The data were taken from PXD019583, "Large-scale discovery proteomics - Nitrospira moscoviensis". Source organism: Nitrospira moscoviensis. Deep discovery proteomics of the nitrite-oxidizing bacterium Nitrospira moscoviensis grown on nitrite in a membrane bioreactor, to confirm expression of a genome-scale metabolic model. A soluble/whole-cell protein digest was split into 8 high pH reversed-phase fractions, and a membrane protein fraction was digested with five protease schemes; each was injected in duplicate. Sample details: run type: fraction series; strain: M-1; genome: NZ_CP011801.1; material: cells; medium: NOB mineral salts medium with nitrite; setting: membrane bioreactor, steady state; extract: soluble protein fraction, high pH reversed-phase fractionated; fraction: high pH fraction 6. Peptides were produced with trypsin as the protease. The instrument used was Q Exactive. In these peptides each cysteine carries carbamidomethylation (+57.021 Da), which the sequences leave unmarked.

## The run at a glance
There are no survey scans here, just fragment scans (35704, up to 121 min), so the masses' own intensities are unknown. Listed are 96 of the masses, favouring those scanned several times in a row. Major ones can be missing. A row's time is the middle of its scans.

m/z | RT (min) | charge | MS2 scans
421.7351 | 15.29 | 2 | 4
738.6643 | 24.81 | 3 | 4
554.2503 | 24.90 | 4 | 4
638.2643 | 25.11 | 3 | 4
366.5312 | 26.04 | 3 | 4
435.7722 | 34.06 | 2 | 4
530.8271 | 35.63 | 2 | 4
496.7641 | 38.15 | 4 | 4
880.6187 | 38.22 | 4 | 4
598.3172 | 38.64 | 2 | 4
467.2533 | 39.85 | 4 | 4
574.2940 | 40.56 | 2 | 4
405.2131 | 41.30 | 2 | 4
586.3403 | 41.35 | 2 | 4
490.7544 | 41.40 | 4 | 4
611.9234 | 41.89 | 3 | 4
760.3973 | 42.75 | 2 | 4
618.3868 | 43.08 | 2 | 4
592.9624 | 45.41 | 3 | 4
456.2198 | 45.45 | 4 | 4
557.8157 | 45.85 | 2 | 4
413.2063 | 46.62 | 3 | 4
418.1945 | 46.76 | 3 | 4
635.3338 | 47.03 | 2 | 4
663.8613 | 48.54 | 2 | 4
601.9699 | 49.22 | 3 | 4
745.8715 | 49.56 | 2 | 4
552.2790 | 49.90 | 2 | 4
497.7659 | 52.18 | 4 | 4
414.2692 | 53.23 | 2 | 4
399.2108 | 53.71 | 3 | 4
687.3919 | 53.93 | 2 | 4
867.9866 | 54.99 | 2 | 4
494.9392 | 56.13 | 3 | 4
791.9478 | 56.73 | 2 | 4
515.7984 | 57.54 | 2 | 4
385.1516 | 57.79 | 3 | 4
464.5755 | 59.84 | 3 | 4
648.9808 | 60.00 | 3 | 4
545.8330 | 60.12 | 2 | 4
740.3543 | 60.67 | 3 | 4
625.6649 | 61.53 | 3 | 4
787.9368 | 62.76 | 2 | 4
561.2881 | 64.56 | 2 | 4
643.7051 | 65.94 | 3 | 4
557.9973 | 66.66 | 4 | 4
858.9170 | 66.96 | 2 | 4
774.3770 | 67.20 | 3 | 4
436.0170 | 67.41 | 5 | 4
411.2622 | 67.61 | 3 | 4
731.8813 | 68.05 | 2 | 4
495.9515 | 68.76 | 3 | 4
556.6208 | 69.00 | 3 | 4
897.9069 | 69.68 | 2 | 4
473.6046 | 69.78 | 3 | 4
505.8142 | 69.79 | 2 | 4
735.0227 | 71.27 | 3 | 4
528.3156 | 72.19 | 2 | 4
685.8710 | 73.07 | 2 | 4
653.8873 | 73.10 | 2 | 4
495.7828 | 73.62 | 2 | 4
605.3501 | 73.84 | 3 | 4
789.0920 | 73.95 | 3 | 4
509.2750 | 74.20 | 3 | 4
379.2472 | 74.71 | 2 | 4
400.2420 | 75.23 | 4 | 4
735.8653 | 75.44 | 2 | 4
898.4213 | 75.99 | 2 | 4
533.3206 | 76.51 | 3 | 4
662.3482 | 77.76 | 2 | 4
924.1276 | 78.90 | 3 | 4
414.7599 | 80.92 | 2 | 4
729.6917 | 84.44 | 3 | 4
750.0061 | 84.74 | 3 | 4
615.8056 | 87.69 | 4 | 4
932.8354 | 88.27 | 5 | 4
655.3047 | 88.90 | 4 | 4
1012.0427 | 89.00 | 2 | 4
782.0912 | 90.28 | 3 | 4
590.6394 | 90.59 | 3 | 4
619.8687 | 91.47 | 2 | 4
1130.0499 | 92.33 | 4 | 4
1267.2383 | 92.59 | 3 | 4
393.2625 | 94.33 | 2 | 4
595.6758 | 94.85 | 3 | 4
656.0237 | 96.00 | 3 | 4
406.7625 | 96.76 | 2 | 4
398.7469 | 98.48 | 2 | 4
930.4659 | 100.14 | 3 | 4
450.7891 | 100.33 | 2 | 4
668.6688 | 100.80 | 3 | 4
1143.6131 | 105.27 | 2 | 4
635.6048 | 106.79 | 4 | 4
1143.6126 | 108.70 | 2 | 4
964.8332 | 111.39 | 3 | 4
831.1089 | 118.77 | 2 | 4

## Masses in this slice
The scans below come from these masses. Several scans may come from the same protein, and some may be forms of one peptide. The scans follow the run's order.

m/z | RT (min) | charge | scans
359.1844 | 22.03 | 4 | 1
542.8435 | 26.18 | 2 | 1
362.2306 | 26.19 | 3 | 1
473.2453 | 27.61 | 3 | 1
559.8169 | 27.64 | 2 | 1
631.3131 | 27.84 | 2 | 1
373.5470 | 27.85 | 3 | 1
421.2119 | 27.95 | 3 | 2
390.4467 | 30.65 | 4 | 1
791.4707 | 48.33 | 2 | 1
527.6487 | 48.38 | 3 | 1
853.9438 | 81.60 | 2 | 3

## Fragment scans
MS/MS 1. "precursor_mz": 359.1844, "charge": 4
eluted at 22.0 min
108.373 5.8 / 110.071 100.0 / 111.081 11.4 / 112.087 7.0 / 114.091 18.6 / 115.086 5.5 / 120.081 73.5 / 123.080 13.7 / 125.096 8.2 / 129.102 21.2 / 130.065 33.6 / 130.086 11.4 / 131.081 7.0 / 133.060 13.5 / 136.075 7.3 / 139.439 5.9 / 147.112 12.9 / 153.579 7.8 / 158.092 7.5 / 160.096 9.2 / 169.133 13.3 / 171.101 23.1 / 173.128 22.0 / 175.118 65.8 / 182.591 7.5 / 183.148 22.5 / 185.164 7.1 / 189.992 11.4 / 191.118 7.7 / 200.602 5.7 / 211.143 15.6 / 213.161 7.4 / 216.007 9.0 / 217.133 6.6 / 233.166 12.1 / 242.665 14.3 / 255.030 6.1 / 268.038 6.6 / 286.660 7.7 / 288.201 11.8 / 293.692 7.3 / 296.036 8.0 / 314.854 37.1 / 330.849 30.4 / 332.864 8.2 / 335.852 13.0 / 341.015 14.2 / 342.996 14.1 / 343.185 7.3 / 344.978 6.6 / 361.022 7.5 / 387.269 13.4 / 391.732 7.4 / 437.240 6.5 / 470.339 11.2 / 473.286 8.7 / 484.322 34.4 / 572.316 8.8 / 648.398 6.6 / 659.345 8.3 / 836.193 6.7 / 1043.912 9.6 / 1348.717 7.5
Interpreted peaks:
110.071  imm(H)
175.118  y(1)
484.322  y(4)
242.665  y(4) 2+
387.269  y(3)
288.201  y(2)
158.092  y(1)-NH3
343.185  b(2)
112.087  imm(R-NH3)
437.240  y(7) 2+
Assignment: RWM(+15.99)ADHHPVLR (99%)

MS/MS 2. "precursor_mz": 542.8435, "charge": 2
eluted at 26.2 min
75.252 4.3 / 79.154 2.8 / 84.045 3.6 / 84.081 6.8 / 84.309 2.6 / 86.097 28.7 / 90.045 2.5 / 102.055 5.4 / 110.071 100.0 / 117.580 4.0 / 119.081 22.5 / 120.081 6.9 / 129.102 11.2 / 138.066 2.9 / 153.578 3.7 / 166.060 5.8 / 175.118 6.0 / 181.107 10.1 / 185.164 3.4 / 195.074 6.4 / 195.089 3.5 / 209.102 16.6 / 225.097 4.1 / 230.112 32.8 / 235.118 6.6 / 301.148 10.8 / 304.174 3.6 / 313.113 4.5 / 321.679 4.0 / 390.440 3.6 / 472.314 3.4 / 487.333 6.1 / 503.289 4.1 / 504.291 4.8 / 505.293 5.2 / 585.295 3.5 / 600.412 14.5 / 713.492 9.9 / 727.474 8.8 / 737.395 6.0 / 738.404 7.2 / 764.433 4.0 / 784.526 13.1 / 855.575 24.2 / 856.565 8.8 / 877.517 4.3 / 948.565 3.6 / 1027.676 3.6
Interpreted peaks:
230.112  b(2)
86.097  imm(L/I)
855.575  y(8)
600.412  y(5)
784.526  y(7)
129.102  y(1)-H2O
301.148  b(3)
713.492  y(6)
84.081  imm(K-NH3)
487.333  y(4)
84.045  imm(Q-NH3)
Assignment: TQAAILAIRK (99%)

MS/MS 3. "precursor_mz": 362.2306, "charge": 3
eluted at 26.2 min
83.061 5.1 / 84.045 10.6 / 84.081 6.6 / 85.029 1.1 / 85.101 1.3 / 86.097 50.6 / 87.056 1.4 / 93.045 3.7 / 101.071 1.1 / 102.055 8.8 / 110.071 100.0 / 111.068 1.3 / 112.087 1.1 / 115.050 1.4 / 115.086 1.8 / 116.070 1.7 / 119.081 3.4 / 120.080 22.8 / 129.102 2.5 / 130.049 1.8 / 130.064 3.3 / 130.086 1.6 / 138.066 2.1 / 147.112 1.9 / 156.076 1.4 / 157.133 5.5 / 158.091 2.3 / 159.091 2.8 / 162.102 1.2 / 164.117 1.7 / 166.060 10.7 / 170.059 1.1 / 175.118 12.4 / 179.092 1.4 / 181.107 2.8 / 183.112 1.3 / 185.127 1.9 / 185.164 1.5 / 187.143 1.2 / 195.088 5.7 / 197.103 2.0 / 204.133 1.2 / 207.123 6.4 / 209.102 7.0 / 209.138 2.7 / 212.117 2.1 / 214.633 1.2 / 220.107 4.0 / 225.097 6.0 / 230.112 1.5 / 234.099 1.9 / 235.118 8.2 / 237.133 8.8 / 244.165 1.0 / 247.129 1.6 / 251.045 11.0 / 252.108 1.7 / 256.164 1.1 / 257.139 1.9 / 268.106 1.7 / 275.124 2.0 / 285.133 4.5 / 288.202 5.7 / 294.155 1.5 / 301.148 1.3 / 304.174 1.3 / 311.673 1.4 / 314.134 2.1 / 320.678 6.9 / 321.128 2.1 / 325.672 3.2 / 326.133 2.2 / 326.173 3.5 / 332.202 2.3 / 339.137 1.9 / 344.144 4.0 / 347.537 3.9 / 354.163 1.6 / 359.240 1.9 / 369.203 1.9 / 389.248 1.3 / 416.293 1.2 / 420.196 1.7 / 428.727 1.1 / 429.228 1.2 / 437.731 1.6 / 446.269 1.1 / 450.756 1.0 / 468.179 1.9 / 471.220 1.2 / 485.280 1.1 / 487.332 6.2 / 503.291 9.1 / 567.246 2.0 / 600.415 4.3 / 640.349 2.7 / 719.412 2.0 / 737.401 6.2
Same neutral mass as scan 2, at another charge and at about the same time. Recurring here: scan 2's b(2), b(3), y(4) and y(5).
Interpreted peaks:
86.097  imm(L/I)
84.045  imm(Q-NH3)
84.081  imm(K-NH3)
487.332  y(4)
600.415  y(5)
129.102  y(1)-H2O
147.112  y(1)
130.086  y(1)-NH3
230.112  b(2)
301.148  b(3)
416.293  y(3)
112.087  imm(R-NH3)
101.071  imm(Q)
Assignment: TQAAILAIRK (90%)
Further peaks fit a co-eluting peptide: LVHGGSEVFHSHHPHGGTIR (6+), giving y(1) 175.118, y(2) 288.202, y(3) 389.248, y(4) 446.269, y(5) 503.291, y(6) 640.349, y(7) 737.401

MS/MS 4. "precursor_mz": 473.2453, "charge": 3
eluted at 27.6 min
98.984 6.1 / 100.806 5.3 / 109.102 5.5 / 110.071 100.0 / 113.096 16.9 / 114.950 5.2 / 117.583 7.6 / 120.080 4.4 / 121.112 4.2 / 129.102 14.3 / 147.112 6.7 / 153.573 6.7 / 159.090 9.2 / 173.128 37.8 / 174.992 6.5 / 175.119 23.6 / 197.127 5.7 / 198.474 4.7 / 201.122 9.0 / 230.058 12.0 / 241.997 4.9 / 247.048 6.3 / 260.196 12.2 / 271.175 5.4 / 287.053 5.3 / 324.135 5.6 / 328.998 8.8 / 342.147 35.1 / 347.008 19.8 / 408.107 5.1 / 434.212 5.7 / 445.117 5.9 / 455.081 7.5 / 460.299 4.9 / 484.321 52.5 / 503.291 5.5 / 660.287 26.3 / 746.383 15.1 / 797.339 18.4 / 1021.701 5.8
Interpreted peaks:
110.071  imm(H)
484.321  y(4)
660.287  b(5)
175.119  y(1)
797.339  b(6)
159.090  imm(W)
197.127  internal-PV
271.175  y(2)-NH3
Assignment: RWMADHHPVLR (90%)

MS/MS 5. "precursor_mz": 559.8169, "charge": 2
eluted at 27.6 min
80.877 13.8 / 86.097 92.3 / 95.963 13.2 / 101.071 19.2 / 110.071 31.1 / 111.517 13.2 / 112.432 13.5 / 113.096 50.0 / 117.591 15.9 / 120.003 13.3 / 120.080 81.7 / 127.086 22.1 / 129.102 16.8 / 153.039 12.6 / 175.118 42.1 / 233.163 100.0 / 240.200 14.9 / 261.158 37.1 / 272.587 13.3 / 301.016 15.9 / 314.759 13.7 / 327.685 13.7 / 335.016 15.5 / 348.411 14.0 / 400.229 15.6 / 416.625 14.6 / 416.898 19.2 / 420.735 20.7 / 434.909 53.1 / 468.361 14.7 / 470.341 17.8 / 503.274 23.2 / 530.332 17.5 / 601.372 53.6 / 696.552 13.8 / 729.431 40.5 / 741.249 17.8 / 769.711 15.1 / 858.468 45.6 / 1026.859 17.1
Interpreted peaks:
233.163  a(2)
86.097  imm(L/I)
120.080  imm(F)
601.372  y(5)
858.468  y(7)
175.118  y(1)
729.431  y(6)
261.158  b(2)
503.274  y(8) 2+
420.735  y(7)-H2O 2+
101.071  imm(Q)
530.332  y(4)
400.229  y(3)-NH3
Assignment: LFEQAINKR (99%)

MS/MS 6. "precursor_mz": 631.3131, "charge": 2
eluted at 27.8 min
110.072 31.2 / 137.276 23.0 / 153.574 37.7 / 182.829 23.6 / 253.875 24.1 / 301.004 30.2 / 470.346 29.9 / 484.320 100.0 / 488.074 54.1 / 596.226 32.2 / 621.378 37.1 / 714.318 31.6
Interpreted peaks:
484.320  y(4)
621.378  y(5)
110.072  imm(H)
Assignment: WMADHHPVLR (60%)

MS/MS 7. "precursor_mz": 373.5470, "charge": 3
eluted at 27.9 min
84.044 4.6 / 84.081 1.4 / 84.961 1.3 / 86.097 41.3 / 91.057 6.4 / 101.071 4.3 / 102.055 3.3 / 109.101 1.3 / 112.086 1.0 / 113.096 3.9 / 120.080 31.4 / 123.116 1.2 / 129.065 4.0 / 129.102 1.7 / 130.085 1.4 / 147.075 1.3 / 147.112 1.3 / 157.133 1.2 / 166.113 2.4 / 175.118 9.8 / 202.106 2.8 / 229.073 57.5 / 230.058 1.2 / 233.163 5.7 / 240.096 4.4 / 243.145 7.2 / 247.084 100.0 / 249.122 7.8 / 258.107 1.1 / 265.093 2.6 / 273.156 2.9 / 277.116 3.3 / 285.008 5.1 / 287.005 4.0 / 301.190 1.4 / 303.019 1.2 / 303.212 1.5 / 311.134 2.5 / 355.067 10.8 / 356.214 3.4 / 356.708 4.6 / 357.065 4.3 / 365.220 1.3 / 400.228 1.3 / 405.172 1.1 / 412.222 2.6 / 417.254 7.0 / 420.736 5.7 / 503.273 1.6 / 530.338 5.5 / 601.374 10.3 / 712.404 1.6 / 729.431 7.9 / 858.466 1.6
Same neutral mass as scan 5, at another charge and at about the same time. Recurring here: that scan's y(1), y(4), y(5), y(6), y(7) and y(8) 2+.
Interpreted peaks:
86.097  imm(L/I)
120.080  imm(F)
601.374  y(5)
175.118  y(1)
729.431  y(6)
243.145  b(2)-H2O
417.254  y(3)
420.736  y(7)-H2O 2+
233.163  a(2)
530.338  y(4)
84.044  imm(E-H2O)
356.708  y(6)-NH3 2+
101.071  imm(Q)
102.055  imm(E)
503.273  y(8) 2+
858.466  y(7)
712.404  y(6)-NH3
303.212  y(2)
84.081  imm(K-NH3)
301.190  y(5) 2+
365.220  y(6) 2+
400.228  y(3)-NH3
405.172  internal-FEQ
112.086  imm(R-NH3)
Assignment: LFEQAINKR (99%)

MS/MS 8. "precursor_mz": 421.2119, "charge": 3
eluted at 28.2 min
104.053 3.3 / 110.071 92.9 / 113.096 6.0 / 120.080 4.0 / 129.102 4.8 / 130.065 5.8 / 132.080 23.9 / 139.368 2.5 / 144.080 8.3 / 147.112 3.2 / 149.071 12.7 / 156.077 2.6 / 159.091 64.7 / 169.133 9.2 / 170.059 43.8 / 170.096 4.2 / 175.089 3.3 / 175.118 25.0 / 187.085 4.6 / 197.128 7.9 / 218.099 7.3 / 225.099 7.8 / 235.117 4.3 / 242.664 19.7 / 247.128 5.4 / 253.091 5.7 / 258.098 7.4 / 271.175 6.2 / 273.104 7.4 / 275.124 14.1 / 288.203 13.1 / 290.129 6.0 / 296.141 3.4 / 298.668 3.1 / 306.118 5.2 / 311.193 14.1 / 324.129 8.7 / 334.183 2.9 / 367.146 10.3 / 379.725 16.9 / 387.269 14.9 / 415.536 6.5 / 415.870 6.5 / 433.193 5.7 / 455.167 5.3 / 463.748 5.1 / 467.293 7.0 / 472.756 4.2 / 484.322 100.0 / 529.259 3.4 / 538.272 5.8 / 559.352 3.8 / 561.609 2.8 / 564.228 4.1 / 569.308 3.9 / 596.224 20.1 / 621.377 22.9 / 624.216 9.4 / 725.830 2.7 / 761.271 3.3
Against scan 1, the neutral mass is about 172.09 Da lighter. The peaks in common include scan 1's y(1), y(2), y(3), y(4) and y(4) 2+.
Interpreted peaks:
484.322  y(4)
110.071  imm(H)
159.091  imm(W)
175.118  y(1)
621.377  y(5)
242.664  y(4) 2+
379.725  y(6) 2+
387.269  y(3)
275.124  internal-HH
311.193  y(5) 2+
288.203  y(2)
169.133  internal-PV-CO
324.129  internal-ADH
197.128  internal-PV
225.099  internal-DH-CO
467.293  y(4)-NH3
415.870  parent-NH3 3+ M+1
415.536  parent-NH3 3+
271.175  y(2)-NH3
290.129  a(2)
538.272  y(9) 2+
253.091  internal-DH
247.128  internal-HH-CO
455.167  internal-MADH
463.748  y(8)-H2O 2+
235.117  internal-HP
472.756  y(8) 2+
104.053  imm(M)
334.183  internal-HPV
Assignment: WMADHHPVLR (99%)

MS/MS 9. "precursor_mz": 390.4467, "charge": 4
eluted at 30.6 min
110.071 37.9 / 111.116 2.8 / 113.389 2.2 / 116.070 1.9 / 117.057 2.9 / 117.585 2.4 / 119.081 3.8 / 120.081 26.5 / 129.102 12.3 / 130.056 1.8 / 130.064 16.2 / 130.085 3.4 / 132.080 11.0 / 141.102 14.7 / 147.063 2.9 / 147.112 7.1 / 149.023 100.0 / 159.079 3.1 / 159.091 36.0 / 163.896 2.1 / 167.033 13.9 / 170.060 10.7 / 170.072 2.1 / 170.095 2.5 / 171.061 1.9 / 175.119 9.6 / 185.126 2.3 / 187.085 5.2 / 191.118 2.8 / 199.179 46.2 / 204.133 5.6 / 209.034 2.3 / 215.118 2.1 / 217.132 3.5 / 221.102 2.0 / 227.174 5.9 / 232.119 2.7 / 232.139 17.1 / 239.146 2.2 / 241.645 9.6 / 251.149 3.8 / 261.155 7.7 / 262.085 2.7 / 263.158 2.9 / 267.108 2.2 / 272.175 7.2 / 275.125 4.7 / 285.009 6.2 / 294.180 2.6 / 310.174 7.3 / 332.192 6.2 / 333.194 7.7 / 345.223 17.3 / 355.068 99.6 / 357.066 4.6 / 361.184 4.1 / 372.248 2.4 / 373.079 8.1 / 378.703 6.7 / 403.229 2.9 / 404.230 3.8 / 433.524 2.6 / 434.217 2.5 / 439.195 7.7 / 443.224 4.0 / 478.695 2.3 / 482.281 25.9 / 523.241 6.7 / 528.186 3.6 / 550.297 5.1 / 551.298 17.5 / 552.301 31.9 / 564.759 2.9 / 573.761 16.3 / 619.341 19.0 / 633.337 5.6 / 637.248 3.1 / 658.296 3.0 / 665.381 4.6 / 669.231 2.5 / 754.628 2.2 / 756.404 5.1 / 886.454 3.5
Interpreted peaks:
199.179  a(2)
110.071  imm(H)
159.091  imm(W)
482.281  y(4)
619.341  y(5)
345.223  y(3)
232.139  y(2)
573.761  y(9) 2+
175.119  y(1)
241.645  y(4) 2+
310.174  y(5) 2+
378.703  y(6) 2+
523.241  y(8) 2+
227.174  b(2)
756.404  y(6)
443.224  y(7) 2+
528.186  internal-TCEH
658.296  y(10)-NH3 2+
564.759  y(9)-H2O 2+
434.217  y(7)-H2O 2+
Assignment: ILWTCEHHHLGR (99%)

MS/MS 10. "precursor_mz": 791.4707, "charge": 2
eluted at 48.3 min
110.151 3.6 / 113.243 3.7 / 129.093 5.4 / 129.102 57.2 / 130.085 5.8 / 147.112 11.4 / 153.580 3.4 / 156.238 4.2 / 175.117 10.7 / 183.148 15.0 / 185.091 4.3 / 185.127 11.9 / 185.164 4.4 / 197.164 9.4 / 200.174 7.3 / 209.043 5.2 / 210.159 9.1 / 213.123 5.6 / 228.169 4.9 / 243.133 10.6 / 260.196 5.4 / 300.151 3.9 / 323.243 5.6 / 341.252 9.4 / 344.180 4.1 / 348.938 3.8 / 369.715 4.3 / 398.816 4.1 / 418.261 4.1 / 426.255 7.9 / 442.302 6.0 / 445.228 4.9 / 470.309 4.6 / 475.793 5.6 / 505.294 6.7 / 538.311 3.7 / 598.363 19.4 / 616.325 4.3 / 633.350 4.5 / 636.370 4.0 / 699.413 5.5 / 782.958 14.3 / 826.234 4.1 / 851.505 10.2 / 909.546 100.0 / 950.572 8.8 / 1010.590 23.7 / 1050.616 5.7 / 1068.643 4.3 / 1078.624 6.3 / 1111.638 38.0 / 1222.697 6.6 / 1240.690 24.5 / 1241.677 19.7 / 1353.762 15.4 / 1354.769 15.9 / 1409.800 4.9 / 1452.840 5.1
Interpreted peaks:
909.546  y(9)
1111.638  y(11)
1240.690  y(12)
1010.590  y(10)
598.363  y(6)
1354.769  y(13) M+1
1353.762  y(13)
185.127  internal-AL
175.117  y(1)
243.133  internal-IE
341.252  b(3)
210.159  b(2)-H2O
200.174  a(2)
1222.697  b(12)
323.243  b(3)-H2O
699.413  y(7)
1452.840  y(14)
228.169  b(2)
445.228  internal-IETT
344.180  internal-IET
300.151  internal-TTP
Assignment: KVIETTPLTPAALAR with an M+1 precursor (99%)

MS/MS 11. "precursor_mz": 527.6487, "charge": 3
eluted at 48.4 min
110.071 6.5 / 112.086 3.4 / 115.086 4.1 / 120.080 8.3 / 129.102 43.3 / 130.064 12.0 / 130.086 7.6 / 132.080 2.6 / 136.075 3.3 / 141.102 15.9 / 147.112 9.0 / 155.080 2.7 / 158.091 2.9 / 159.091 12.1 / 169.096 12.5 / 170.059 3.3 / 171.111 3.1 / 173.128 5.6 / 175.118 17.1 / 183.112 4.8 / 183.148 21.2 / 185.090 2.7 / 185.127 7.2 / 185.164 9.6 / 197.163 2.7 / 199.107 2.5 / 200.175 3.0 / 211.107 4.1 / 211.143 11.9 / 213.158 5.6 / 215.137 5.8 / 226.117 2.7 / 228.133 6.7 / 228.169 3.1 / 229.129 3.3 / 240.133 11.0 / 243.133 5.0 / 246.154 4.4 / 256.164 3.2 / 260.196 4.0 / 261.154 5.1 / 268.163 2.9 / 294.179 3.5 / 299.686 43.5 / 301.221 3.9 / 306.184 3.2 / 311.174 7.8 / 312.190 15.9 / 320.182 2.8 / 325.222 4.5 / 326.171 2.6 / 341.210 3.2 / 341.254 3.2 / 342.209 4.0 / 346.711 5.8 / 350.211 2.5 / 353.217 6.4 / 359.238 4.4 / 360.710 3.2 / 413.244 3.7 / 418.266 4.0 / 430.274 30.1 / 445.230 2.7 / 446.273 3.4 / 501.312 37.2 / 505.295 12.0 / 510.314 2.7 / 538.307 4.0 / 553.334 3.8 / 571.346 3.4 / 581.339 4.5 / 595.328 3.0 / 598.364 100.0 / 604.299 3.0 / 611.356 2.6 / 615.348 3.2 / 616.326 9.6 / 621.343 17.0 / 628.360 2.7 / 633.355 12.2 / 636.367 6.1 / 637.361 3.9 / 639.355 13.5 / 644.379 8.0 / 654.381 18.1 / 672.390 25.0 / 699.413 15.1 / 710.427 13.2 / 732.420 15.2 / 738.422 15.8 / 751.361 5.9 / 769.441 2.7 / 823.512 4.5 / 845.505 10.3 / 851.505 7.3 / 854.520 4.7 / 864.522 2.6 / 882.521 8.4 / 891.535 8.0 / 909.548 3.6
Interpreted peaks:
598.364  y(6)
299.686  y(6) 2+
501.312  y(5)
430.274  y(4)
672.390  b(6)
654.381  b(6)-H2O
175.118  y(1)
141.102  internal-PA-CO
312.190  internal-TPL
699.413  y(7)
169.096  internal-PA
211.143  b(2)-NH3
240.133  internal-PAA
185.164  internal-VI-CO
882.521  b(8)
891.535  y(9)-H2O
185.127  internal-AL
353.217  internal-PAAL
215.137  internal-LT
213.158  internal-VI
243.133  internal-IE
581.339  y(6)-NH3
359.238  y(3)
246.154  y(2)
342.209  y(3)-NH3
553.334  b(5)-H2O
413.244  y(4)-NH3
909.548  y(9)
294.179  internal-TPL-H2O
112.086  imm(R-NH3)
571.346  b(5)
446.273  y(9)-H2O 2+
229.129  y(2)-NH3
341.254  b(3)
256.164  internal-AAL
171.111  internal-TP-CO
228.169  b(2)
200.175  a(2)
158.091  y(1)-NH3
445.230  internal-IETT
769.441  b(7)
864.522  b(8)-H2O
350.211  y(7) 2+
199.107  internal-TP
Assignment: KVIETTPLTPAALAR (99%)
Further peaks fit a co-eluting peptide: GRGPVATVLVQSGTLK (3+), giving y(1) 147.112, y(2) 260.196, y(4) 418.266, y(5) 505.295, b(6) 538.307, y(6) 633.355, b(7) 639.355, y(7) 732.420, b(8) 738.422, y(8) 845.505, b(9) 851.505

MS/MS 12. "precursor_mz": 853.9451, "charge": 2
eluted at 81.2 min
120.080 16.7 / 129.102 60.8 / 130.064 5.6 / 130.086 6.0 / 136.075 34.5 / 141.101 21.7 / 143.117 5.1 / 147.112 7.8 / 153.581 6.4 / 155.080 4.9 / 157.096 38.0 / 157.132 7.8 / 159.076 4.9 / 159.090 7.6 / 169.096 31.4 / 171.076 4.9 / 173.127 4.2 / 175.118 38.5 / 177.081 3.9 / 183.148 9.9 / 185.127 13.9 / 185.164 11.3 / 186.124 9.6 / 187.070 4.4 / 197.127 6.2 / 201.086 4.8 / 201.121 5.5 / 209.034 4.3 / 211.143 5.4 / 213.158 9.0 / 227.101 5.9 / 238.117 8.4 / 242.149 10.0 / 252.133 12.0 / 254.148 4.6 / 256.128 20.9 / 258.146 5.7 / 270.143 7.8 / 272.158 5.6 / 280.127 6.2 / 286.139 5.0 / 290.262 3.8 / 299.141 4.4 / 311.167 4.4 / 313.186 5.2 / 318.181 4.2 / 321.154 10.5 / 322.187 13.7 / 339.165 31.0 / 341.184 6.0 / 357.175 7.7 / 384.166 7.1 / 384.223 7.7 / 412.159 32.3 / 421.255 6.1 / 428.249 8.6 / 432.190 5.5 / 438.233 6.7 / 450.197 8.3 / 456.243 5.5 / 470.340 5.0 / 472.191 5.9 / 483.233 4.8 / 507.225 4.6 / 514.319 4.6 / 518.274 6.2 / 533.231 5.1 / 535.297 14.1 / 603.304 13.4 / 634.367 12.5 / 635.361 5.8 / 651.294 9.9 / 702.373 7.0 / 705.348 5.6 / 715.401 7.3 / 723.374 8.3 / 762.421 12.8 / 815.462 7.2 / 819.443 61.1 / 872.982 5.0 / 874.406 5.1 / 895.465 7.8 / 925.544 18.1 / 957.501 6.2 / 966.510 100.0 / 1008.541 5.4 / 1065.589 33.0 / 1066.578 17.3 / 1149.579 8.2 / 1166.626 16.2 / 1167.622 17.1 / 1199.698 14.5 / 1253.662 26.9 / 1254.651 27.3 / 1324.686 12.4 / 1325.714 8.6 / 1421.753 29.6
Interpreted peaks:
966.510  y(8)
819.443  y(7)
129.102  a(2)
175.118  y(1)
157.096  b(2)
1065.589  y(9)
169.096  internal-PA
1421.753  y(13)
1253.662  y(11)
141.101  internal-PA-CO
256.128  internal-PAS
1167.622  y(10) M+1
120.080  imm(F)
1166.626  y(10)
535.297  y(4)
322.187  y(2)
762.421  y(6)
634.367  y(5)
1324.686  y(12)
238.117  internal-PAS-H2O
723.374  b(8)-H2O
357.175  internal-PAST
702.373  y(13)-H2O 2+
518.274  y(4)-NH3
421.255  y(3)
227.101  internal-EP
258.146  a(3)
456.243  internal-PASTV
201.121  internal-TV
313.186  internal-VNV
286.139  b(3)
159.076  internal-AS
173.127  internal-TV-CO
Assignment: GVEPASTVFGQVNVFR (99%)

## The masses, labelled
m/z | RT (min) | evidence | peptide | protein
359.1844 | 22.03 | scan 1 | RWM(+15.99)ADHHPVLR | Transmembrane protein (PGPGW) (A0A0K2GJ34)
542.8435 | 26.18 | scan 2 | TQAAILAIRK | liaR
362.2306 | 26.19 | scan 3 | TQAAILAIRK | liaR
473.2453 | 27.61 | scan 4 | RWMADHHPVLR | Transmembrane protein (PGPGW) (A0A0K2GJ34)
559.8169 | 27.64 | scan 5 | LFEQAINKR | Uncharacterized protein (A0A0K2GJ28)
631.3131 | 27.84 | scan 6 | WMADHHPVLR (uncertain) | Transmembrane protein (PGPGW) (A0A0K2GJ34), if the peptide is right
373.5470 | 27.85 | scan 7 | LFEQAINKR | Uncharacterized protein (A0A0K2GJ28)
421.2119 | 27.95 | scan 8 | WMADHHPVLR | Transmembrane protein (PGPGW) (A0A0K2GJ34)
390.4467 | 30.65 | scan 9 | ILWTCEHHHLGR | Uncharacterized protein (A0A0K2GJ28)
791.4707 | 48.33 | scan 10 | KVIETTPLTPAALAR with an M+1 precursor | Uncharacterized protein (A0A0K2GCW5)
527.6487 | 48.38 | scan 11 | KVIETTPLTPAALAR | Uncharacterized protein (A0A0K2GCW5)
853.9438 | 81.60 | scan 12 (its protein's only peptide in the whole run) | GVEPASTVFGQVNVFR | gatC (rests on one peptide)

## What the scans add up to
- Scans 1, 4 and 8: 2 peptides of Transmembrane protein (PGPGW) (NITMOv2_4510, A0A0K2GJ34). These scans cover residues 54-64 of its 143 residues. Scan 6 may belong here too.
- Scans 5, 7 and 9: 2 peptides of Uncharacterized protein (NITMOv2_4505, A0A0K2GJ28). These scans cover residues 142-150 and 160-171 of its 421 residues.